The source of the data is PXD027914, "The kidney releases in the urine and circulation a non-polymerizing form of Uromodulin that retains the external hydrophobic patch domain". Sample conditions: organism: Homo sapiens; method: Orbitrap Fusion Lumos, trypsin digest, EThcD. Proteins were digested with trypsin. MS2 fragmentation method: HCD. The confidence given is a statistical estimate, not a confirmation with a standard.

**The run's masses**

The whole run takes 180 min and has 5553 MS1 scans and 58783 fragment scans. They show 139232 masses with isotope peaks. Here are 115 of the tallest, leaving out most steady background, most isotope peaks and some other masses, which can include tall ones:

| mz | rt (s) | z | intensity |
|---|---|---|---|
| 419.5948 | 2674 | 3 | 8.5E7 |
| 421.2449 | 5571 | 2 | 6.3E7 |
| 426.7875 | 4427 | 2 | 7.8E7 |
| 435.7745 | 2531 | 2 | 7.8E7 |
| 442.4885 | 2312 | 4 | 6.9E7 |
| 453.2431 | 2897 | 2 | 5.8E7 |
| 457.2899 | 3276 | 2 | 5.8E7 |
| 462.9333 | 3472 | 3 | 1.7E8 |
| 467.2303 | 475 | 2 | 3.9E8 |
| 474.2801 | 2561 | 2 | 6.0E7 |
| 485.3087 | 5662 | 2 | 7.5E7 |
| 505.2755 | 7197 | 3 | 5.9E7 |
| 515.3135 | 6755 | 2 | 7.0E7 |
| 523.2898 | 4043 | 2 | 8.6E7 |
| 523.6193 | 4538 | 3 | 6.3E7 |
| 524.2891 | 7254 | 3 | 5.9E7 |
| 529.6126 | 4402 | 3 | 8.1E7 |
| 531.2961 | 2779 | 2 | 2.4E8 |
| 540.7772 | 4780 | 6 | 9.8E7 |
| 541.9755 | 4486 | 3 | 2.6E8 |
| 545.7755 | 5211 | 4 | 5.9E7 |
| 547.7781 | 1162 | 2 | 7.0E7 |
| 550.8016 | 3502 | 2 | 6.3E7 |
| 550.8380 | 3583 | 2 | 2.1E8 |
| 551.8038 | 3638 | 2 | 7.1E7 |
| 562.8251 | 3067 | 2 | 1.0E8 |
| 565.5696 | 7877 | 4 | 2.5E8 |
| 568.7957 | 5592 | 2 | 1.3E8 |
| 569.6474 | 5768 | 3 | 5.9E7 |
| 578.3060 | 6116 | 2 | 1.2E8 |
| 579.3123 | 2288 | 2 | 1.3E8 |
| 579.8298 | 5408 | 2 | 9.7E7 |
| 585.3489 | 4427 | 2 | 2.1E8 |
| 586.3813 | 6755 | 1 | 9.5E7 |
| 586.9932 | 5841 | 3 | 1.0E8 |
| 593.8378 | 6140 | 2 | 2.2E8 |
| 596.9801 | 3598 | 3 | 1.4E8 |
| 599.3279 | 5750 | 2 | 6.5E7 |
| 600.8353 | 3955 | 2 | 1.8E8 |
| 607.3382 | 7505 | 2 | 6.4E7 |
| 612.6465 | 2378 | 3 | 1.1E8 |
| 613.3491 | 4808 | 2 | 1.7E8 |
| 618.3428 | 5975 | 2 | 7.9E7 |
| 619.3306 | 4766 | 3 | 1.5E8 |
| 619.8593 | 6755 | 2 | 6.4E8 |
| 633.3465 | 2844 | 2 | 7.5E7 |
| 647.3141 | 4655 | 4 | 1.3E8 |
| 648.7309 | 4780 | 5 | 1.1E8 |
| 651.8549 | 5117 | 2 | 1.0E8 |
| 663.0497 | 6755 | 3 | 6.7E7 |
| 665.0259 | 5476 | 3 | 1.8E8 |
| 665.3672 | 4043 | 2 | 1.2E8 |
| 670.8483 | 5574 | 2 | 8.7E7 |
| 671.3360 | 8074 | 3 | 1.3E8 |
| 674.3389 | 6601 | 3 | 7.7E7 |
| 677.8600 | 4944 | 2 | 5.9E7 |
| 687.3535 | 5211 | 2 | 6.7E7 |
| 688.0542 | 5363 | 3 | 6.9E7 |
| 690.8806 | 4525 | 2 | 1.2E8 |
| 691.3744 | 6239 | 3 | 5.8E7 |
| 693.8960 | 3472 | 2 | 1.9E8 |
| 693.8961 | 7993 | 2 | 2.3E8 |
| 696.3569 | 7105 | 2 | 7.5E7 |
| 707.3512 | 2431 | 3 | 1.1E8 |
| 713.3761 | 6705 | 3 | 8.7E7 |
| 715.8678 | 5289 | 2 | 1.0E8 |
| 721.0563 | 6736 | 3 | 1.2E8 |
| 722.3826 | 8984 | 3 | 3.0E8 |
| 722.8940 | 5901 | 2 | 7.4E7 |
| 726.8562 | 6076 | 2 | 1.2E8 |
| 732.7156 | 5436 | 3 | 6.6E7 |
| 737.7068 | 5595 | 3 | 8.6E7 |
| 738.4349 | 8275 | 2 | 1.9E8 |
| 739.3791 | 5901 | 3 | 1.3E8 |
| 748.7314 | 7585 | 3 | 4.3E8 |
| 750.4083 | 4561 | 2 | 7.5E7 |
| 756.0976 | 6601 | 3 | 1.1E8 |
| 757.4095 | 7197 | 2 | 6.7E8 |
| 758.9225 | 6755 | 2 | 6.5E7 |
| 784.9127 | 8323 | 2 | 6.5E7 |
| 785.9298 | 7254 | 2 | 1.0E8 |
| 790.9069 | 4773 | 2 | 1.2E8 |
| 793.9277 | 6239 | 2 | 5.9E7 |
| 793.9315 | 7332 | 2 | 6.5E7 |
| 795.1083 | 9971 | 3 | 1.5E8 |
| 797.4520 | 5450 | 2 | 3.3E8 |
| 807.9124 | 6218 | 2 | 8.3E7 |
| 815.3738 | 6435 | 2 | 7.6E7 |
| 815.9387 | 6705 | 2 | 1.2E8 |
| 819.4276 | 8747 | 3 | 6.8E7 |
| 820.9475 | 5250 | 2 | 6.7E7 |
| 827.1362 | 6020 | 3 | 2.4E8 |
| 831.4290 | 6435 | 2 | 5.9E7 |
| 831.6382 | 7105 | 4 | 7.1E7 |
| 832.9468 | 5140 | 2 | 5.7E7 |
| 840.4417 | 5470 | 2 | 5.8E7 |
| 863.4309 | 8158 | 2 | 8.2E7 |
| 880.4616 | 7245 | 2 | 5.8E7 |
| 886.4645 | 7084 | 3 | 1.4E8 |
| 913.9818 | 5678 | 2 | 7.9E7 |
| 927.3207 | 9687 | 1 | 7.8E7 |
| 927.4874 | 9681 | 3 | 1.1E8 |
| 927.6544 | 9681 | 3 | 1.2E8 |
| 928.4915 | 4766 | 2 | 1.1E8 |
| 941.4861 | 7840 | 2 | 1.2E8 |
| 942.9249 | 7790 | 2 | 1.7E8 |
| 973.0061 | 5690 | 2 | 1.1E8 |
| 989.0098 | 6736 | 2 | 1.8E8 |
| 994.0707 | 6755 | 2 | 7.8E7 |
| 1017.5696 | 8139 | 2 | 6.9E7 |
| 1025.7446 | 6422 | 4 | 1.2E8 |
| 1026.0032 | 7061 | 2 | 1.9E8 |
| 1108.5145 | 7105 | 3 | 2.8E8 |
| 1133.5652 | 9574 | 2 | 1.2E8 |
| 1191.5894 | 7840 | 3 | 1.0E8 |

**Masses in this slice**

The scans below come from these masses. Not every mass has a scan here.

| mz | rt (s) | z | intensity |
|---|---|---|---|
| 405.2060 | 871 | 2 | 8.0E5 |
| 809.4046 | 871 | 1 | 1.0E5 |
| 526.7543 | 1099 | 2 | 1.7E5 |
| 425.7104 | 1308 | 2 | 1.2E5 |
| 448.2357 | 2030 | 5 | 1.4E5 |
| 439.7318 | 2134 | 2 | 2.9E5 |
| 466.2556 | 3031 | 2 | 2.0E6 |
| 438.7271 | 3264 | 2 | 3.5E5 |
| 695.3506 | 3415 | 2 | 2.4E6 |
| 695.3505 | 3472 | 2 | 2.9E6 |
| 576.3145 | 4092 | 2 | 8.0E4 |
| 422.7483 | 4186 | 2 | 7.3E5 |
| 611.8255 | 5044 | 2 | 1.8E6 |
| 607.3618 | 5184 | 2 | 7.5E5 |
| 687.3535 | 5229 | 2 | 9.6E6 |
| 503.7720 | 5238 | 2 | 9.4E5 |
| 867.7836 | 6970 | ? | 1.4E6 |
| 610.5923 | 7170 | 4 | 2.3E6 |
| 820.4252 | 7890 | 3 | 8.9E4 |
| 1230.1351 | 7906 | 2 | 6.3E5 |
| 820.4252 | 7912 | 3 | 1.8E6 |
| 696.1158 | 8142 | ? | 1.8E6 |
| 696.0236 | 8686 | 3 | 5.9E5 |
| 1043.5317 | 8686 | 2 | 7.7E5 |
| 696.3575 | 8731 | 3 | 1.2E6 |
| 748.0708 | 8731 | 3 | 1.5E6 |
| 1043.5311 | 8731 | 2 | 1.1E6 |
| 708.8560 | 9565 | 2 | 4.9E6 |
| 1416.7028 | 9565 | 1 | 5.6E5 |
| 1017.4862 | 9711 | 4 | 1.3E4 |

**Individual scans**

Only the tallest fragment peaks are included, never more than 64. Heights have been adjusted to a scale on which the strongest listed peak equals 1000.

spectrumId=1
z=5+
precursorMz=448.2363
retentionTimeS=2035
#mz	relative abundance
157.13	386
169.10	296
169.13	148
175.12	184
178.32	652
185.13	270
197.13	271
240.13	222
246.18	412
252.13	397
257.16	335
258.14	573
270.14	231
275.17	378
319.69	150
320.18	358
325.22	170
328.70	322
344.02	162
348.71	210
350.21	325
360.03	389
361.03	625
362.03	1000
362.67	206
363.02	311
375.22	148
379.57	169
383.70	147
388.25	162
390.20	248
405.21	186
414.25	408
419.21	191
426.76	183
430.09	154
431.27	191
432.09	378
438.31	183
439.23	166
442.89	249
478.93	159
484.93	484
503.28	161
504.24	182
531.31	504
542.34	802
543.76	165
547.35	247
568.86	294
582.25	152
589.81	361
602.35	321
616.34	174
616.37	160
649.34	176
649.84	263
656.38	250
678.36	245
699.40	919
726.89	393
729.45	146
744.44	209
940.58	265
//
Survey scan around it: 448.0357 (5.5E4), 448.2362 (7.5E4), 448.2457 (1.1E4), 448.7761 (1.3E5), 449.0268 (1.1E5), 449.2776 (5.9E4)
What each peak is: 258.14 (y2-NH3), 484.93 (y13+++), 726.89 (y13++), 157.13 (a2), 275.17 (y2), 257.16 (y2-H2O), 185.13 (b2), 649.84 (y11++), 390.20 (y3), 678.36 (y12++), 503.28 (y4), 616.37 (y5), 729.45 (y6)
Proposed sequence: LAPATSQDPGTGHHHLLIDQK picked at isotope +1
Probability: 90%

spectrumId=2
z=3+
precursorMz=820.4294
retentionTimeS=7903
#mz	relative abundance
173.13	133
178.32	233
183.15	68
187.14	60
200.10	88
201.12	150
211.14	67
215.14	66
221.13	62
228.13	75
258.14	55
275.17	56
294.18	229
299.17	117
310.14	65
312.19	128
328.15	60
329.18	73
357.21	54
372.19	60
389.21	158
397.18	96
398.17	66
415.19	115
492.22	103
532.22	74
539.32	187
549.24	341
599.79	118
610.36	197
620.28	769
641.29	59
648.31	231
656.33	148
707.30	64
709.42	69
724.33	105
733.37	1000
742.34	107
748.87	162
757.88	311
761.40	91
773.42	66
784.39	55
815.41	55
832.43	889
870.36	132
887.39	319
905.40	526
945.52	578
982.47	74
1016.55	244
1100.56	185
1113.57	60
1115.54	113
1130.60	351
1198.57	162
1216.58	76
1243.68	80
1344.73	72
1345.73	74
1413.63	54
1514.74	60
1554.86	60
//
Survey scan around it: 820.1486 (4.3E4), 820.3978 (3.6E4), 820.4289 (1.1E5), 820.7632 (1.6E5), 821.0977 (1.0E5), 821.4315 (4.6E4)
What each peak is: 733.37 (y6), 832.43 (y7), 620.28 (y5), 945.52 (y8), 905.40 (b8), 1130.60 (y10), 549.24 (y4), 887.39 (b8-H2O), 1016.55 (y9), 294.18 (internal-PLT-H2O), 610.36 (internal-PLTLNA), 539.32 (internal-PLTLN), 1198.57 (b11-H2O), 389.21 (y3), 312.19 (internal-PLT), 299.17 (internal-LNA), 415.19 (b4), 1115.54 (b10), 742.34 (b7), 724.33 (b7-H2O), 397.18 (b4-H2O), 200.10 (b2), 1243.68 (y11), 1216.58 (b11), 228.13 (internal-LN), 1345.73 (y12 M+1), 532.22 (y4-NH3), 329.18 (internal-TLN), 1344.73 (y12), 183.15 (internal-PL-CO), 211.14 (internal-PL), 215.14 (internal-LT), 398.17 (b4-NH3), 310.14 (internal-PET-H2O), 1514.74 (b14), 187.14 (internal-LT-CO), 1554.86 (y14), 1113.57 (y10-NH3), 372.19 (y3-NH3), 328.15 (internal-PET), 641.29 (b6), 275.17 (y2), 258.14 (y2-NH3), 815.41 (y7-NH3)
Proposed sequence: QATNPETYPLTLNALVLAC(cam)NQK
Probability: 99%

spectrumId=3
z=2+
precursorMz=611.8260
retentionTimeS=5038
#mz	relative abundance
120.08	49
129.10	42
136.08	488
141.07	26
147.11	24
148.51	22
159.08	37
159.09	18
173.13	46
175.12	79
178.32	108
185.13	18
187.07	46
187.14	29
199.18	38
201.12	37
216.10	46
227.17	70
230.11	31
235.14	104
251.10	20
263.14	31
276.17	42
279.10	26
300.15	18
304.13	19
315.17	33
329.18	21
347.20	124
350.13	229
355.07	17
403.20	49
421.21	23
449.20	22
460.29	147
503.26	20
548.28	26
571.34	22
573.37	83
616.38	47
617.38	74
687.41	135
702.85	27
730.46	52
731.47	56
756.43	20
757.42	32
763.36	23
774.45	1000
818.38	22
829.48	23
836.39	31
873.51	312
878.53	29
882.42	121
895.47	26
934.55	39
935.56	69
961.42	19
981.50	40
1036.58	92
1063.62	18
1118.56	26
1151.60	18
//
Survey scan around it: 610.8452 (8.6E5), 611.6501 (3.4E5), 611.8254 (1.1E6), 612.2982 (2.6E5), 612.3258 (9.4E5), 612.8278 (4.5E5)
What each peak is: 774.45 (y7), 136.08 (imm. Y), 873.51 (y8), 350.13 (b3), 460.29 (y4), 687.41 (y6), 347.20 (y3), 235.14 (internal-YV-CO), 1036.58 (y9), 573.37 (y5), 175.12 (y1), 227.17 (internal-LL), 187.07 (b2), 276.17 (y2), 199.18 (internal-LL-CO), 159.08 (a2), 315.17 (internal-SNL), 757.42 (y7-NH3), 263.14 (internal-YV), 279.10 (internal-DY), 421.21 (a4), 763.36 (b7), 449.20 (b4), 756.43 (y7-H2O), 251.10 (internal-DY-CO), 185.13 (internal-LA), 1151.60 (y10)
Proposed sequence: ADYVSNLLATR
Probability: 99%

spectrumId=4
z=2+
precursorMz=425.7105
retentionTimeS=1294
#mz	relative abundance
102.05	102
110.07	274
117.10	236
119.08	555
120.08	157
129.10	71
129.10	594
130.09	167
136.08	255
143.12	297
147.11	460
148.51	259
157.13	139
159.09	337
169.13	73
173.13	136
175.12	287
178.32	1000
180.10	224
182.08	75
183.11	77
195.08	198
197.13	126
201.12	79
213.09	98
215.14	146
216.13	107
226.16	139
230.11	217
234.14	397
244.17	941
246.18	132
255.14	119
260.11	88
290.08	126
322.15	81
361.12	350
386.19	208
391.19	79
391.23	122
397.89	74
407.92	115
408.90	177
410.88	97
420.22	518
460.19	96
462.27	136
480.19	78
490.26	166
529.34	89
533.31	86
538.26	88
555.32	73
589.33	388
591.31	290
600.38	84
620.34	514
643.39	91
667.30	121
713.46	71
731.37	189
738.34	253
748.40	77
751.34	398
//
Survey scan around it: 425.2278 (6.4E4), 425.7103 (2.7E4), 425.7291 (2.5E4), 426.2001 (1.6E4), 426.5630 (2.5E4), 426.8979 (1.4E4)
What each peak is: 244.17 (y2), 129.10 (y1-H2O), 147.11 (y1), 751.34 (y6), 361.12 (internal-C(cam)EA), 591.31 (y5), 130.09 (y1-NH3), 120.08 (imm. F), 226.16 (y2-H2O), 462.27 (y4), 391.23 (y3), 102.05 (imm. E), 460.19 (b4), 260.11 (b2)
Proposed sequence: VC(cam)EAFPK
Probability: 99%

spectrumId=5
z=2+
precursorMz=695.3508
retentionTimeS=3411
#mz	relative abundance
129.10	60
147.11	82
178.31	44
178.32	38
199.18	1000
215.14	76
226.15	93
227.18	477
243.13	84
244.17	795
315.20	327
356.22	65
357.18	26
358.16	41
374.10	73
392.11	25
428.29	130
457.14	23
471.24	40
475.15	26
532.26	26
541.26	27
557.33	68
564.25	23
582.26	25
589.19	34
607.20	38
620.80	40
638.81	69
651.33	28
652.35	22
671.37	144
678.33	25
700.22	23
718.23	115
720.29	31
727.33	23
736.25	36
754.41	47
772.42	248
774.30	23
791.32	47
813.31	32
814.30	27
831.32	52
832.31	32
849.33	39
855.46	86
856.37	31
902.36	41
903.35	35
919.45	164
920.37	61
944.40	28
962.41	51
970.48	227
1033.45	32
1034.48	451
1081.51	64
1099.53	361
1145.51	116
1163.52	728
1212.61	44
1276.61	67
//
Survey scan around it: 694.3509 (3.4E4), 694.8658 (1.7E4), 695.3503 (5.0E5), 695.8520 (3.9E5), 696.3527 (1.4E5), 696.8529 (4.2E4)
What each peak is: 199.18 (a2), 244.17 (y2), 1163.52 (y10), 227.18 (b2), 1034.48 (y9), 1099.53 (y10-CH4SO), 315.20 (y3), 772.42 (y7), 970.48 (y9-CH4SO), 919.45 (y8), 671.37 (y6), 428.29 (y4), 1145.51 (y10-H2O), 226.15 (y2-H2O), 855.46 (y8-CH4SO), 243.13 (internal-LE), 147.11 (y1), 215.14 (internal-LE-CO), 374.10 (internal-EDM(ox)-H2O), 638.81 (y11++), 557.33 (y5), 1276.61 (y11), 356.22 (b3), 129.10 (y1-H2O), 962.41 (b8), 754.41 (y7-H2O), 1212.61 (y11-CH4SO), 358.16 (internal-LED), 471.24 (b4), 944.40 (b8-H2O), 357.18 (internal-NEL), 392.11 (internal-EDM(ox)), 582.26 (y10++)
Proposed sequence: LLEDM(ox)TNELAPK
Probability: 99%

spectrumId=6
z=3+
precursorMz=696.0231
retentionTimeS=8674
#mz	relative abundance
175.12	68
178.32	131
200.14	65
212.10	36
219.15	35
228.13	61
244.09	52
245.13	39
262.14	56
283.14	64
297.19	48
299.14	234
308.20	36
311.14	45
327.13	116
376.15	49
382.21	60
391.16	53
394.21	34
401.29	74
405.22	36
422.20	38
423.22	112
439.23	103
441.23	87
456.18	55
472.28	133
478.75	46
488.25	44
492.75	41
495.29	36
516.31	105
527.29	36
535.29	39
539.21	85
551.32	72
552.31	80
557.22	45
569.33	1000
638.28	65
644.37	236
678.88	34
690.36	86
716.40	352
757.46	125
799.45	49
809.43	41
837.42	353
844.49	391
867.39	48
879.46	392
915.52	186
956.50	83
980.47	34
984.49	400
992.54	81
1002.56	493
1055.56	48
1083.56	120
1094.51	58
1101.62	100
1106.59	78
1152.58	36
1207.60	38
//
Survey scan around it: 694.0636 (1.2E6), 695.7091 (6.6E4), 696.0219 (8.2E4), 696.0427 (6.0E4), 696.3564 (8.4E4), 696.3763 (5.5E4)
What each peak is: 569.33 (y5), 879.46 (y7), 716.40 (y6), 299.14 (a2), 472.28 (y4), 327.13 (b2), 423.22 (internal-PPID), 539.21 (b4-H2O), 992.54 (y8), 1106.59 (y9), 551.32 (y5-H2O), 200.14 (internal-LN-CO), 638.28 (b5-H2O), 283.14 (internal-YF-CO), 228.13 (internal-LN), 382.21 (internal-PGLN), 1094.51 (b10), 262.14 (y2), 456.18 (b3), 867.39 (b8), 311.14 (internal-YF), 557.22 (b4), 245.13 (internal-FP), 1207.60 (b11), 495.29 (internal-PGLNI), 212.10 (internal-GPG), 308.20 (internal-PPI), 980.47 (b9)
Proposed sequence: YYETVGPGLNIYFPPIDK
Probability: 99%
Further peaks fit a co-eluting peptide: LRQEYFFVSASLQDLLR [z=3] - 175.12 (y1), 401.29 (y3), 516.31 (y4), 527.29 (b4), 644.37 (y5), 690.36 (b5), 757.46 (y6), 837.42 (b6), 844.49 (y7), 915.52 (y8), 984.49 (b7), 1002.56 (y9), 1083.56 (b8), 1101.62 (y10)

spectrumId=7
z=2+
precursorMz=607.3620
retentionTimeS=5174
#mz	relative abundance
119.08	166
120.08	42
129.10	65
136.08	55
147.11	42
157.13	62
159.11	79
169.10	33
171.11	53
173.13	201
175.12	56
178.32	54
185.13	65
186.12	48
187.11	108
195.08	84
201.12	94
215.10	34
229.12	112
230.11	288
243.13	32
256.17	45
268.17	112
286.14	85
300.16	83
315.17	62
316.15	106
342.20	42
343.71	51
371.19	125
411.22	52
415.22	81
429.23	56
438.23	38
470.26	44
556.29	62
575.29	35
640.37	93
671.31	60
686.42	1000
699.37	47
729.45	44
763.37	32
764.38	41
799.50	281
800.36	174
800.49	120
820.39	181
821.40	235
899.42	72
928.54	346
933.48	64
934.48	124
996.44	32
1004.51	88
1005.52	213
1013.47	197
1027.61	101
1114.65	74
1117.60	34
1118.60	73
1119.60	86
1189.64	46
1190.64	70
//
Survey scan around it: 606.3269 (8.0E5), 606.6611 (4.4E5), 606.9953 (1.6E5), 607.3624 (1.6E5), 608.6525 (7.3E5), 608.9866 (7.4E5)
What each peak is: 686.42 (y6), 928.54 (y8), 799.50 (y7), 268.17 (b3-H2O), 187.11 (b2), 316.15 (internal-SVE), 1027.61 (y9), 300.16 (internal-PTT), 415.22 (b4), 159.11 (a2), 1114.65 (y10), 175.12 (y1), 429.23 (internal-SVEL), 343.71 (y6++), 342.20 (internal-VEL), 169.10 (b2-H2O)
Proposed sequence: VSVELPTTIVR
Probability: 99%

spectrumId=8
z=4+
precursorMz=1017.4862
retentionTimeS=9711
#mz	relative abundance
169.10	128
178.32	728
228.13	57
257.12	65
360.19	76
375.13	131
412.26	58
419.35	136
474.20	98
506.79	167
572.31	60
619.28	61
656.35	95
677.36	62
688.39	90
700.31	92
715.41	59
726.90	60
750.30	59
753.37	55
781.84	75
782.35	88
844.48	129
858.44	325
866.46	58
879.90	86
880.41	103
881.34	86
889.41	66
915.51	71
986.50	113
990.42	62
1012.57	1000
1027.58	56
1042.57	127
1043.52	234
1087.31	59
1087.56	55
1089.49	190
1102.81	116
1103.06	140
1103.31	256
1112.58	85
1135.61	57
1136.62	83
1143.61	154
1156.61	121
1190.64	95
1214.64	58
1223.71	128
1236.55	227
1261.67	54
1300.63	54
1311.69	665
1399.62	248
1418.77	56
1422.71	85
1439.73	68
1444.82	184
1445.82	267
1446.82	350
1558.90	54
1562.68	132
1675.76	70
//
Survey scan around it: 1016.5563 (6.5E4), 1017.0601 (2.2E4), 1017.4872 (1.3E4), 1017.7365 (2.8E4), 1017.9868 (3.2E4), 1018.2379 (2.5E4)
What each peak is: 1012.57 (y10), 1311.69 (y13), 1399.62 (b11), 1236.55 (b10), 1089.49 (b9), 506.79 (y10++), 1143.61 (y11), 1562.68 (b12), 375.13 (internal-MNE), 844.48 (y8), 169.10 (internal-PA), 880.41 (b14-H2O++ M+1), 474.20 (internal-FYY), 656.35 (y13++), 700.31 (b11++), 688.39 (y6), 782.35 (b12++ M+1), 879.90 (b14-H2O++), 781.84 (b12++), 915.51 (y9), 1675.76 (b13), 257.12 (internal-QQ), 990.42 (b8), 619.28 (b5), 572.31 (y11++), 1214.64 (y12), 228.13 (internal-AGV)
Proposed sequence: KMTEEQQDVFYYITVMNESYQQPAMPAGVEEGIIK
Probability: 90%

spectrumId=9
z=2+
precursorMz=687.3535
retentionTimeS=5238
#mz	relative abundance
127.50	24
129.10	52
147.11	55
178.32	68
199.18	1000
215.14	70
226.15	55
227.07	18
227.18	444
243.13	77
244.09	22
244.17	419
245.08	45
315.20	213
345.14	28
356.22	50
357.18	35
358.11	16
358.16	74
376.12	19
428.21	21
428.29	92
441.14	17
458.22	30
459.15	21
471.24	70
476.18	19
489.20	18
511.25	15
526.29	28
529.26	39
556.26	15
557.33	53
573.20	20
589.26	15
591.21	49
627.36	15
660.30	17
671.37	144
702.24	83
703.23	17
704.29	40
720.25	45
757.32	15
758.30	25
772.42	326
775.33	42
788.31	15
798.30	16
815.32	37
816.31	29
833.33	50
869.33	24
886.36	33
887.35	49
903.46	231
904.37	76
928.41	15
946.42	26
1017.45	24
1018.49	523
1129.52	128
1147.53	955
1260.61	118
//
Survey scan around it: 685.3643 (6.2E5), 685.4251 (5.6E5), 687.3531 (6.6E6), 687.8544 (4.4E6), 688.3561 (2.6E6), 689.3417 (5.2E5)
Relative to scan 5, this peptide measures about 15.99 Da lighter. Shared peaks include that scan's b4, y1, y2, y3, y4, y5, y6 and y7. Moved by the same mass: that scan's b8 to 946.42, y8 to 903.46, y9 to 1018.49, y10 to 1147.53, y11 to 1260.61.
What each peak is: 199.18 (a2), 1147.53 (y10), 1018.49 (y9), 227.18 (b2), 244.17 (y2), 772.42 (y7), 903.46 (y8), 315.20 (y3), 671.37 (y6), 1129.52 (y10-H2O), 1260.61 (y11), 428.29 (y4), 243.13 (internal-LE), 358.16 (internal-LED), 215.14 (internal-LE-CO), 471.24 (b4), 147.11 (y1), 226.15 (y2-H2O), 557.33 (y5), 129.10 (y1-H2O), 356.22 (b3), 245.08 (internal-ED), 357.18 (internal-NEL), 458.22 (internal-TNEL), 345.14 (internal-TNE), 946.42 (b8), 244.09 (internal-NE), 428.21 (internal-NELA), 476.18 (internal-MTNE), 376.12 (internal-EDM), 489.20 (internal-LEDM), 227.07 (internal-ED-H2O), 358.11 (internal-EDM-H2O), 928.41 (b8-H2O)
Proposed sequence: LLEDMTNELAPK
Probability: 99%

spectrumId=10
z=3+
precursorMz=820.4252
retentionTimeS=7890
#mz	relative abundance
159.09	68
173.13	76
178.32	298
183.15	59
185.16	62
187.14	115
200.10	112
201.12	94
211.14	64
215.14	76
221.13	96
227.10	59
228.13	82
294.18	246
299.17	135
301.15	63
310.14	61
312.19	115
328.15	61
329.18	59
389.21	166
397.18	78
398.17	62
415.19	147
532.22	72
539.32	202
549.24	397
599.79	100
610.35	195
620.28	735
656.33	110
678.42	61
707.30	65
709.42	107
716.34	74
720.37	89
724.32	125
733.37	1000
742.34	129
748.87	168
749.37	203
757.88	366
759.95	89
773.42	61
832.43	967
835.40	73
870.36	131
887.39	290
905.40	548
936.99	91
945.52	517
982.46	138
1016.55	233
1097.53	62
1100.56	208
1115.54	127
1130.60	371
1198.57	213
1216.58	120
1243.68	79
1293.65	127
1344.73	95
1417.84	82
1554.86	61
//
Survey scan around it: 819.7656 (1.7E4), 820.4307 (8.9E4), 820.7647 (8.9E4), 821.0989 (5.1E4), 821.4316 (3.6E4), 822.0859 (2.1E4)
Same precursor as scan 2 and at about the same time. Shared peaks include scan 2's y6, y7, y8, y9, y10, y11, y12 and y14.
What each peak is: 733.37 (y6), 832.43 (y7), 620.28 (y5), 905.40 (b8), 945.52 (y8), 549.24 (y4), 1130.60 (y10), 887.39 (b8-H2O), 294.18 (internal-PLT-H2O), 1016.55 (y9), 1198.57 (b11-H2O), 539.32 (internal-PLTLN), 610.35 (internal-PLTLNA), 389.21 (y3), 415.19 (b4), 299.17 (internal-LNA), 742.34 (b7), 1115.54 (b10), 724.32 (b7-H2O), 1216.58 (b11), 187.14 (internal-LT-CO), 312.19 (internal-PLT), 200.10 (b2), 1344.73 (y12), 228.13 (internal-LN), 1243.68 (y11), 397.18 (b4-H2O), 215.14 (internal-LT), 716.34 (y6-NH3), 532.22 (y4-NH3), 211.14 (internal-PL), 301.15 (b3), 1097.53 (b10-H2O), 398.17 (b4-NH3), 310.14 (internal-PET-H2O), 328.15 (internal-PET), 1554.86 (y14), 183.15 (internal-PL-CO), 227.10 (internal-PE), 329.18 (internal-TLN)
Proposed sequence: QATNPETYPLTLNALVLAC(cam)NQK
Probability: 99%

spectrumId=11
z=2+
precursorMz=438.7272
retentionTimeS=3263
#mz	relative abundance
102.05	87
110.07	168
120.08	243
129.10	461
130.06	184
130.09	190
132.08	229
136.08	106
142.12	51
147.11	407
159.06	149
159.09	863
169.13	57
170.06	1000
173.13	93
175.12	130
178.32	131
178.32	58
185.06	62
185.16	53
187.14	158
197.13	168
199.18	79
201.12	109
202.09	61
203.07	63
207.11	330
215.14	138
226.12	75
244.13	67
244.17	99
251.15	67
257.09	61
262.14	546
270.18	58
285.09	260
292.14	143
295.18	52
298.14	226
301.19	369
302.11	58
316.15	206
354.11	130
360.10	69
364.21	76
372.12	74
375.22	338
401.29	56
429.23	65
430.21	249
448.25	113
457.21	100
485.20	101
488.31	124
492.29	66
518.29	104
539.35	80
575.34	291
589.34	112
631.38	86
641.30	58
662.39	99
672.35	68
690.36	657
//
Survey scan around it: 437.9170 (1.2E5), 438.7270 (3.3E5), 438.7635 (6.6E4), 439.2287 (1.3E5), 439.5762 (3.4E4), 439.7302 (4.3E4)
What each peak is: 159.09 (imm. W), 690.36 (y6), 262.14 (y2), 129.10 (y1-H2O), 147.11 (y1), 375.22 (y3), 575.34 (y5), 430.21 (precursor-NH3++), 298.14 (internal-DSL-H2O), 316.15 (internal-DSL), 130.09 (y1-NH3), 488.31 (y4), 672.35 (y6-H2O), 244.13 (y2-H2O), 429.23 (internal-DSLL), 302.11 (b2)
Proposed sequence: WDSLLDK
Probability: 99%

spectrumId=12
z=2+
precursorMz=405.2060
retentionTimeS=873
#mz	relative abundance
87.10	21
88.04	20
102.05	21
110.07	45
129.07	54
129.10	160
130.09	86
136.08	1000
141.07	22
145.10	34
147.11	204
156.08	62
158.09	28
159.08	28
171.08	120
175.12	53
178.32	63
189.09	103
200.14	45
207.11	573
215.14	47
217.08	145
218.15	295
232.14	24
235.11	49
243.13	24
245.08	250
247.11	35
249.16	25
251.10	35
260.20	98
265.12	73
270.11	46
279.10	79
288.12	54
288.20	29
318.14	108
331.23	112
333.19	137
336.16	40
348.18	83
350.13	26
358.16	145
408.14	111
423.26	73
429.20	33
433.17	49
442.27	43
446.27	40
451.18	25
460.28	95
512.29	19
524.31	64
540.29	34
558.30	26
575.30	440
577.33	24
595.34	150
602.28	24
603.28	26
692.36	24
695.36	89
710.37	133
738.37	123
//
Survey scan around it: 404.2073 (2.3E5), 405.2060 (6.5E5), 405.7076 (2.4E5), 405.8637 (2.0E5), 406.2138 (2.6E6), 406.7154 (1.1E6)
What each peak is: 136.08 (imm. Y), 207.11 (a2), 575.30 (y5), 218.15 (y2), 245.08 (internal-DE), 147.11 (y1), 129.10 (y1-H2O), 217.08 (internal-DE-CO), 358.16 (internal-DEI), 738.37 (y6), 331.23 (y3), 408.14 (internal-YDE), 460.28 (y4), 130.09 (y1-NH3), 279.10 (internal-YD), 235.11 (b2), 215.14 (internal-EI-CO), 200.14 (y2-H2O), 442.27 (y4-H2O), 251.10 (internal-YD-CO), 429.20 (internal-DEIA), 350.13 (b3), 243.13 (internal-EI), 102.05 (imm. E), 88.04 (imm. D)
Proposed sequence: AYDEIAK
Probability: 99%

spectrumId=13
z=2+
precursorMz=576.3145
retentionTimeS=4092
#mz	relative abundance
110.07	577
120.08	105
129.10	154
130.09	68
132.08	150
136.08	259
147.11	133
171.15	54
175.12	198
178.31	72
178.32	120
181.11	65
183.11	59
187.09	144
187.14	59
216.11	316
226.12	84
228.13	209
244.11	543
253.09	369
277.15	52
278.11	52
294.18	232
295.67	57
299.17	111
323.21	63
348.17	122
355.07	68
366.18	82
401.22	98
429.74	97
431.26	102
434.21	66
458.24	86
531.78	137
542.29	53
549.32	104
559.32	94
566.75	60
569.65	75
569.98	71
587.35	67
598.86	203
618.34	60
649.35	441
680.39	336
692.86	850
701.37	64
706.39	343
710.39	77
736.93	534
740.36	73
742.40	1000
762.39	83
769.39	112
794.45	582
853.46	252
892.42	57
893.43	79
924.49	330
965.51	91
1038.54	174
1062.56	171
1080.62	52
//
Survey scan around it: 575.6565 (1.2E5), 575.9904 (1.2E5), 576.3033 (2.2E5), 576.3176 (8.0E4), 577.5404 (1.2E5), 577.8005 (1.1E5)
What each peak is: 706.39 (y6), 924.49 (y8), 853.46 (y7), 228.13 (b2), 1038.54 (y9), 129.10 (y1-H2O), 147.11 (y1), 299.17 (b3), 120.08 (imm. F), 431.26 (y4), 559.32 (y5), 130.09 (y1-NH3), 892.42 (b8), 542.29 (y5-NH3)
Proposed sequence: INAFFQGNLK
Probability: 99%

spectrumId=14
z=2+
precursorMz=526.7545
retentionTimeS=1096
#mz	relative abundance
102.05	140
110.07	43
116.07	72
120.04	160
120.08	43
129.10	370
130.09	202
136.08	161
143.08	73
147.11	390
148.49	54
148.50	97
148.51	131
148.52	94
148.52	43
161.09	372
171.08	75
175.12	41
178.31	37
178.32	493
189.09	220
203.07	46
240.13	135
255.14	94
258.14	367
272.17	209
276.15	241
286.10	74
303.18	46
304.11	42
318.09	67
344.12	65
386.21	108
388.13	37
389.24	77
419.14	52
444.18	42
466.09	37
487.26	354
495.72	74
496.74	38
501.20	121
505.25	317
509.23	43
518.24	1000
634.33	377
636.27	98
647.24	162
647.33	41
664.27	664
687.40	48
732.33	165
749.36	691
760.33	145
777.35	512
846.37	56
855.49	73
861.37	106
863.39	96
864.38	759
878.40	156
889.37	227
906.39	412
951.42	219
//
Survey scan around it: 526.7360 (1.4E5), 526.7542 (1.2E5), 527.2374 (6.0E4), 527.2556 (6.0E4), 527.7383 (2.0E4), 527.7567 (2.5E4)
What each peak is: 518.24 (precursor-NH3++), 749.36 (a6), 664.27 (b5), 777.35 (b6), 906.39 (b7), 147.11 (y1), 129.10 (y1-H2O), 258.14 (y2-H2O), 276.15 (y2), 889.37 (b7-NH3), 130.09 (y1-NH3), 647.24 (b5-NH3), 136.08 (imm. Y), 878.40 (a7), 760.33 (b6-NH3), 102.05 (imm. E), 501.20 (b4), 636.27 (a5), 389.24 (y3), 444.18 (b3)
Proposed sequence: (carb)-RDEGYIEK
Probability: 80%
Lower-ranked matches: other (prob. 20%)

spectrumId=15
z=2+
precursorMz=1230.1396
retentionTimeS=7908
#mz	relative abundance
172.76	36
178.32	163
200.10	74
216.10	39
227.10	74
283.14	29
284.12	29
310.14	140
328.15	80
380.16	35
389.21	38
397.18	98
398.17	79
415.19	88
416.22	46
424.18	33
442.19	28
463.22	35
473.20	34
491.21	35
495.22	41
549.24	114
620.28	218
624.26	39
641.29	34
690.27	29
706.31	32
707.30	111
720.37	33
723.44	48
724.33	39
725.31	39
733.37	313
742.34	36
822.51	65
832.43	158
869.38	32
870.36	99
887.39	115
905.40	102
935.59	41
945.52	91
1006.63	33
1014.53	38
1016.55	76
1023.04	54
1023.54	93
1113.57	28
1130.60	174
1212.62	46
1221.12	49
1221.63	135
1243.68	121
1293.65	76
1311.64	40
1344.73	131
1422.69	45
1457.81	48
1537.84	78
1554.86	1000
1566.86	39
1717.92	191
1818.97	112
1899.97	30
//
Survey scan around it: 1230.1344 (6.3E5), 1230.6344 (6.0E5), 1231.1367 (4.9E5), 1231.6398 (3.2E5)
The same neutral mass as scan 2, in a different charge state and at about the same time. Recurring here: scan 2's y6, y7, y8, y9, y10, y11, y12 and y14.
What each peak is: 1554.86 (y14), 733.37 (y6), 620.28 (y5), 1717.92 (y15), 1130.60 (y10), 832.43 (y7), 310.14 (internal-PET-H2O), 1221.63 (precursor-NH3++), 1344.73 (y12), 1243.68 (y11), 887.39 (b8-H2O), 549.24 (y4), 1818.97 (y16), 905.40 (b8), 397.18 (b4-H2O), 1023.54 (y18++ M+1), 945.52 (y8), 415.19 (b4), 328.15 (internal-PET), 398.17 (b4-NH3), 1537.84 (y14-NH3), 1016.55 (y9), 227.10 (internal-PE), 200.10 (b2), 1023.04 (y18++), 1221.12 (precursor-H2O++), 1457.81 (y13), 495.22 (b5-NH3), 1311.64 (b12-H2O), 725.31 (b7-NH3), 216.10 (internal-TN), 624.26 (b6-NH3), 724.33 (b7-H2O), 389.21 (y3), 1014.53 (y18-NH3++), 742.34 (b7), 491.21 (internal-PETY), 641.29 (b6), 283.14 (b3-H2O), 284.12 (b3-NH3), 442.19 (internal-TNPE), 1113.57 (y10-NH3)
Proposed sequence: QATNPETYPLTLNALVLAC(cam)NQK
Probability: 99%

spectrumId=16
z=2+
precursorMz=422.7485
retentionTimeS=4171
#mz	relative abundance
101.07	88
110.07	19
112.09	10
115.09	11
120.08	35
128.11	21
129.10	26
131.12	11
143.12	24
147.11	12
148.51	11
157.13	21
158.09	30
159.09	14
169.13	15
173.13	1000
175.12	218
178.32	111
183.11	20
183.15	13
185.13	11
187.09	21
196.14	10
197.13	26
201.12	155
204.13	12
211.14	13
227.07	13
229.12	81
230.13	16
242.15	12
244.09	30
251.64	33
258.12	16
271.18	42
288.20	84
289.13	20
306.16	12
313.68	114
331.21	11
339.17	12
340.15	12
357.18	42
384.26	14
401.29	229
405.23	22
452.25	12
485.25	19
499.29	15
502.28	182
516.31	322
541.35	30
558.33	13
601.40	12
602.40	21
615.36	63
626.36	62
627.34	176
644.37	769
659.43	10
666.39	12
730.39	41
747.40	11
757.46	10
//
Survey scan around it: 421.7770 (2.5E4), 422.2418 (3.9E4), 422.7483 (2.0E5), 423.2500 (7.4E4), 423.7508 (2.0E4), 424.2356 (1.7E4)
What each peak is: 173.13 (a2), 644.37 (y5), 516.31 (y4), 401.29 (y3), 175.12 (y1), 627.34 (y5-NH3), 201.12 (b2), 313.68 (y5-H2O++), 101.07 (imm. Q), 288.20 (y2), 229.12 (internal-DL), 626.36 (y5-H2O), 271.18 (y2-NH3), 357.18 (internal-LQD), 158.09 (y1-NH3), 244.09 (internal-QD), 183.11 (b2-H2O), 499.29 (y4-NH3), 384.26 (y3-NH3), 242.15 (internal-LQ), 757.46 (y6), 112.09 (imm. R-NH3)
Proposed sequence: SLQDLLR
Probability: 99%

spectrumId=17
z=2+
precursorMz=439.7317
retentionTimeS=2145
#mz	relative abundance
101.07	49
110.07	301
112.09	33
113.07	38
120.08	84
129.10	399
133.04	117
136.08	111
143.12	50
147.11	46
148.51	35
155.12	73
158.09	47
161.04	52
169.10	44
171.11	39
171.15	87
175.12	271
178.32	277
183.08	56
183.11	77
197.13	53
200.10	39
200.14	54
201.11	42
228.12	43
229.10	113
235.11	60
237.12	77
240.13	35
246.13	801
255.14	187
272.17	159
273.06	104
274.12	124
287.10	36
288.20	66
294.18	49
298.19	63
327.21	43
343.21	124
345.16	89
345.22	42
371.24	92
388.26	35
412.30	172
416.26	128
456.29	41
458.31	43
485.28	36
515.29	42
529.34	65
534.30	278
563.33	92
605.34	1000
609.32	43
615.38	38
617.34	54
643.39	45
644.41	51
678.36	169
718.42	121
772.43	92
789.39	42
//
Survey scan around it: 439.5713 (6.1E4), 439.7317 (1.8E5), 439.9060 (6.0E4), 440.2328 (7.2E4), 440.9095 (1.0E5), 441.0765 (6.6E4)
What each peak is: 605.34 (y5), 246.13 (a2), 534.30 (y4), 175.12 (y1), 255.14 (y2-NH3), 272.17 (y2), 274.12 (b2), 718.42 (y6), 133.04 (a1), 136.08 (imm. Y), 371.24 (y3), 345.16 (b3), 235.11 (internal-AY), 197.13 (internal-VP), 158.09 (y1-NH3), 112.09 (imm. R-NH3)
Proposed sequence: C(cam)LAYVPR
Probability: 99%

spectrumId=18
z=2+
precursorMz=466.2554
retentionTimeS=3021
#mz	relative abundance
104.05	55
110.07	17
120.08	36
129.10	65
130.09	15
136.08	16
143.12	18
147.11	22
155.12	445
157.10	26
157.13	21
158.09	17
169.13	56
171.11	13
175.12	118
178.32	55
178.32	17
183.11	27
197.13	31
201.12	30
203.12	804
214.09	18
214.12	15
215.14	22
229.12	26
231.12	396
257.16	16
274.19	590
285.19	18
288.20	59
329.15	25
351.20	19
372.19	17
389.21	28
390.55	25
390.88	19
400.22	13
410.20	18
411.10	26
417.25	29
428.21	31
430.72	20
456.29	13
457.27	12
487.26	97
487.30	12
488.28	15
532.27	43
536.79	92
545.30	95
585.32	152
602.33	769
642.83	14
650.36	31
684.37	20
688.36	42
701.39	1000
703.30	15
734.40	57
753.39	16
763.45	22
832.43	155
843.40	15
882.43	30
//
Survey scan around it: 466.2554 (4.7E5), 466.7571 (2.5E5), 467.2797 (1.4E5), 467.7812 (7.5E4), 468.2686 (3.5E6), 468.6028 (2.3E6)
What each peak is: 701.39 (y7), 203.12 (a2), 602.33 (y6), 274.19 (y2), 231.12 (b2), 832.43 (y8), 175.12 (y1), 545.30 (y5), 129.10 (internal-VG-CO), 104.05 (imm. M), 389.21 (y3), 157.10 (internal-VG), 329.15 (internal-GGVD), 684.37 (y7-NH3), 351.20 (y7++), 158.09 (y1-NH3), 372.19 (y3-NH3), 257.16 (y2-NH3), 214.12 (internal-VGG), 488.28 (y4)
Proposed sequence: VMVGGVDVR
Probability: 99%

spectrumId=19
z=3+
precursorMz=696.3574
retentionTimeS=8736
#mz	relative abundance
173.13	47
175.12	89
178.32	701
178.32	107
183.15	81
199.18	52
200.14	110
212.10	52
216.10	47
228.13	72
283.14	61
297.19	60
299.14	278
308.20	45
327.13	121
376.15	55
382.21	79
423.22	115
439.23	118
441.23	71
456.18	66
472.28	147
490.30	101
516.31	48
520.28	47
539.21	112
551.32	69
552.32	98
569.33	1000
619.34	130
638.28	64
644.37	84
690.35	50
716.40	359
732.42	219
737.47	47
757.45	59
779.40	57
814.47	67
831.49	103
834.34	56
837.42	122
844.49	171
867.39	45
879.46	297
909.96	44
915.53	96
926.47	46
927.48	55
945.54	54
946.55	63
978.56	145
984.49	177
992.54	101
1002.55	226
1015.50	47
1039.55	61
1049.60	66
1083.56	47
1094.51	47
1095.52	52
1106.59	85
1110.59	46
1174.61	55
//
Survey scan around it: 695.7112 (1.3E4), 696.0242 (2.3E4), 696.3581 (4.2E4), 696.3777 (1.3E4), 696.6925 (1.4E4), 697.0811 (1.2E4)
What each peak is: 569.33 (y5), 716.40 (y6), 879.46 (y7), 299.14 (a2), 472.28 (y4), 327.13 (b2), 423.22 (internal-PPID), 539.21 (b4-H2O), 992.54 (y8), 1106.59 (y9), 382.21 (internal-PGLN), 551.32 (y5-H2O), 456.18 (b3), 638.28 (b5-H2O), 1095.52 (b10 M+1), 212.10 (internal-GPG), 1094.51 (b10), 308.20 (internal-PPI), 867.39 (b8)
Proposed sequence: YYETVGPGLNIYFPPIDK picked at isotope +1
Probability: 99%

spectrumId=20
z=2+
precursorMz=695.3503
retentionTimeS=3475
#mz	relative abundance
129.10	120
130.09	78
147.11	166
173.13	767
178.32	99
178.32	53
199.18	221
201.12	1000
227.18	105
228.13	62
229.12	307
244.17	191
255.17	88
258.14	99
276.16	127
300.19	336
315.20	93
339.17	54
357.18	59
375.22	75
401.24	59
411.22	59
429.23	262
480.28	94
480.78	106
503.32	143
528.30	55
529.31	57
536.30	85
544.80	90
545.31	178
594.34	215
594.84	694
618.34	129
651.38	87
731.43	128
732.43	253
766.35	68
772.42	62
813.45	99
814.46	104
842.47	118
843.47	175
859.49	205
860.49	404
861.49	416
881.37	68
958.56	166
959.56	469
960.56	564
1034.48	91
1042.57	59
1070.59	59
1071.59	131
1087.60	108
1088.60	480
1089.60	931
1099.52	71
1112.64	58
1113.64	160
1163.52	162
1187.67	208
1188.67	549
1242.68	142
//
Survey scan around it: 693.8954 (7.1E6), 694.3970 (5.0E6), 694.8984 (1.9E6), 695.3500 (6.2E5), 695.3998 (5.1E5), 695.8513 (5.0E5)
The same precursor as scan 5. Recurring here: that scan's b2, y1, y2, y3, y7, y9 and y10.
What each peak is: 199.18 (a2), 244.17 (y2), 147.11 (y1), 1163.52 (y10), 129.10 (y1-H2O), 227.18 (b2), 315.20 (y3), 1034.48 (y9), 130.09 (y1-NH3), 1099.52 (y10-CH4SO), 772.42 (y7)
Proposed sequence: LLEDM(ox)TNELAPK
Probability: 90%

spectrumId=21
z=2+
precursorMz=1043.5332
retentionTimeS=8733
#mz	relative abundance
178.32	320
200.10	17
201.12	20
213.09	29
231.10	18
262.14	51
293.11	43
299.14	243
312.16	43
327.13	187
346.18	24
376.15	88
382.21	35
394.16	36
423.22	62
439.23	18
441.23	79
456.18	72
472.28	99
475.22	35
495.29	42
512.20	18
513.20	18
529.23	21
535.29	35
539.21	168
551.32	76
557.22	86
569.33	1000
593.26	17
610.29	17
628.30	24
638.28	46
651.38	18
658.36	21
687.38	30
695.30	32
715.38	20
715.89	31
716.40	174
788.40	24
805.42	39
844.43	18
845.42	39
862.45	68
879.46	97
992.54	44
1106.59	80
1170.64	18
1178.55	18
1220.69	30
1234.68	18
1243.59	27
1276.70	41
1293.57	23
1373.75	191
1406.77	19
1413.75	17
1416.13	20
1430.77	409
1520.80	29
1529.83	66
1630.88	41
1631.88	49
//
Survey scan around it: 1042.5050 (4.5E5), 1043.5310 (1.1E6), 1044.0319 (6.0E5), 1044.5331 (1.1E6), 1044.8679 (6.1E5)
Same neutral mass as scan 6, in a different charge state. The peaks in common include scan 6's b4, y2, y4, y5, y6, y7, y8 and y9.
What each peak is: 569.33 (y5), 1430.77 (y13), 299.14 (a2), 1373.75 (y12), 327.13 (b2), 716.40 (y6), 539.21 (b4-H2O), 472.28 (y4), 879.46 (y7), 376.15 (internal-YET-H2O), 557.22 (b4), 1106.59 (y9), 551.32 (y5-H2O), 456.18 (b3), 1529.83 (y14), 423.22 (internal-PPID), 262.14 (y2), 1631.88 (y15 M+1), 638.28 (b5-H2O), 992.54 (y8), 293.11 (internal-YE), 495.29 (internal-PGLNI), 1276.70 (y11), 1630.88 (y15), 394.16 (internal-YET), 382.21 (internal-PGLN), 695.30 (b6-H2O), 715.89 (y13++), 687.38 (y12++), 213.09 (internal-ET-H2O), 529.23 (a4), 658.36 (internal-PGLNIY), 201.12 (internal-TV), 231.10 (internal-ET), 1413.75 (y13-NH3)
Proposed sequence: YYETVGPGLNIYFPPIDK
Probability: 99%

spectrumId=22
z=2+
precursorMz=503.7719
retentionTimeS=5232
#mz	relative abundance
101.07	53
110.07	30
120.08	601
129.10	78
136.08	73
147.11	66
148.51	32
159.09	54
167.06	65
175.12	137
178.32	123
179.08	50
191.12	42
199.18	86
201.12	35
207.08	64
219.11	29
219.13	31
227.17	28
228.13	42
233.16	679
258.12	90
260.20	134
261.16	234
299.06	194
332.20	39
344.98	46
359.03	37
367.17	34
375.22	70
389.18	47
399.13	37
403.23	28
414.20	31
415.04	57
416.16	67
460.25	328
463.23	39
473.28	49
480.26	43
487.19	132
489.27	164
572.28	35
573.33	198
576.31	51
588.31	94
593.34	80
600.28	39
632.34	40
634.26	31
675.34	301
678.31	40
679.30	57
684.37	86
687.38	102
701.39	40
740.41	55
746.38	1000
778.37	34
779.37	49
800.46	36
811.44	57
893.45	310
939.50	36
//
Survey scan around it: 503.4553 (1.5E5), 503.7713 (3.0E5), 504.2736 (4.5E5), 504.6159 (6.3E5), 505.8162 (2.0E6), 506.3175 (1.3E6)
What each peak is: 746.38 (y6), 233.16 (a2), 120.08 (imm. F), 893.45 (y7), 675.34 (y5), 261.16 (b2), 489.27 (y4), 260.20 (y2), 487.19 (internal-AWND), 258.12 (internal-AW), 129.10 (y1-H2O), 375.22 (y3), 416.16 (internal-WND), 147.11 (y1), 159.09 (imm. W), 191.12 (internal-FA-CO), 332.20 (b3), 219.11 (internal-FA)
Proposed sequence: LFAWNDLK
Probability: 99%

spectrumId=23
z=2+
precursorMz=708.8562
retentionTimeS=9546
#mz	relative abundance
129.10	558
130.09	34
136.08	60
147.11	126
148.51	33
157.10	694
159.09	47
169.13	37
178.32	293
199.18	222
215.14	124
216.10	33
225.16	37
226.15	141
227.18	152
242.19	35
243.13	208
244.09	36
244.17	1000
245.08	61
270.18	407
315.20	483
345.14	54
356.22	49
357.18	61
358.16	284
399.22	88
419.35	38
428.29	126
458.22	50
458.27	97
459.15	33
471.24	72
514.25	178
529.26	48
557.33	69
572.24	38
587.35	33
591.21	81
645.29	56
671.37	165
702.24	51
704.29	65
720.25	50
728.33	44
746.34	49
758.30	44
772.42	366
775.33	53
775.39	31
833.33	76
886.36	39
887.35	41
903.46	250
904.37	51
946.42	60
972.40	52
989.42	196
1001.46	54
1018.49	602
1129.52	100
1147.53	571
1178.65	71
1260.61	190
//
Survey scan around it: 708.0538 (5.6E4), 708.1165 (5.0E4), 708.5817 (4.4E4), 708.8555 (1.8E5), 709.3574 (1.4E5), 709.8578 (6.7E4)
Compared with scan 9, this peptide measures about 43.01 Da heavier. Recurring here: scan 9's y4, y5, y6, y7, y8, y9, y10 and y11. Moved by the same mass: that scan's b2 to 270.18, b3 to 399.22, b4 to 514.25, b8 to 989.42.
What each peak is: 244.17 (y2), 157.10 (b1), 1018.49 (y9), 1147.53 (y10), 129.10 (a1), 315.20 (y3), 270.18 (b2), 772.42 (y7), 358.16 (internal-LED), 903.46 (y8), 243.13 (internal-LE), 989.42 (b8), 1260.61 (y11), 514.25 (b4), 671.37 (y6), 226.15 (y2-H2O), 428.29 (y4), 147.11 (y1), 215.14 (internal-LE-CO), 1129.52 (y10-H2O), 399.22 (b3), 557.33 (y5), 357.18 (internal-NEL), 245.08 (internal-ED), 645.29 (b5), 345.14 (internal-TNE), 1001.46 (y9-NH3), 972.40 (b8-NH3), 458.22 (internal-TNEL), 746.34 (b6), 728.33 (b6-H2O), 244.09 (internal-NE), 242.19 (a2), 130.09 (y1-NH3), 216.10 (internal-TN)
Proposed sequence: (carb)-LLEDMTNELAPK
Probability: 85%
Lower-ranked matches: other (prob. 15%)

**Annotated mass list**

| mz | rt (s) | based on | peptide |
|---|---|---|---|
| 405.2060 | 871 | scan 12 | AYDEIAK |
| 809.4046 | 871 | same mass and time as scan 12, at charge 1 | AYDEIAK |
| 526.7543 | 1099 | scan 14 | (carb)-RDEGYIEK (uncertain) |
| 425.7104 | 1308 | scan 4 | VC(cam)EAFPK |
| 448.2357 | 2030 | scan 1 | LAPATSQDPGTGHHHLLIDQK picked at isotope +1 |
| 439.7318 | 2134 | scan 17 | C(cam)LAYVPR |
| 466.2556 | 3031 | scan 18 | VMVGGVDVR |
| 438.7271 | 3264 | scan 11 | WDSLLDK |
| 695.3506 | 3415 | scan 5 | LLEDM(ox)TNELAPK |
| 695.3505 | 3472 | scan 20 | LLEDM(ox)TNELAPK |
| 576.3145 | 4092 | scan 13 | INAFFQGNLK |
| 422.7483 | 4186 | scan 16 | SLQDLLR |
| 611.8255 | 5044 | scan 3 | ADYVSNLLATR |
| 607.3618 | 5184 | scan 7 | VSVELPTTIVR |
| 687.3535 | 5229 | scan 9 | LLEDMTNELAPK |
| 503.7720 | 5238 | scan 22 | LFAWNDLK |
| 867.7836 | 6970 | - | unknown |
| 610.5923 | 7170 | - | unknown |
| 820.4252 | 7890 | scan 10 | QATNPETYPLTLNALVLAC(cam)NQK |
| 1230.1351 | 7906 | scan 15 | QATNPETYPLTLNALVLAC(cam)NQK |
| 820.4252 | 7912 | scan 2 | QATNPETYPLTLNALVLAC(cam)NQK |
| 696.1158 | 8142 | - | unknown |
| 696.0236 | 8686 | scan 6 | YYETVGPGLNIYFPPIDK |
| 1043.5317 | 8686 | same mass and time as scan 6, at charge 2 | YYETVGPGLNIYFPPIDK |
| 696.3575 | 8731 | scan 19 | YYETVGPGLNIYFPPIDK picked at isotope +1 |
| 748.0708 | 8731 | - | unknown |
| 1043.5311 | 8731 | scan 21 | YYETVGPGLNIYFPPIDK |
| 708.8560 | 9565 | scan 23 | (carb)-LLEDMTNELAPK |
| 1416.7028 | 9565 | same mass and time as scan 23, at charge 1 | (carb)-LLEDMTNELAPK |
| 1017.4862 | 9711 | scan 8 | KMTEEQQDVFYYITVMNESYQQPAMPAGVEEGIIK |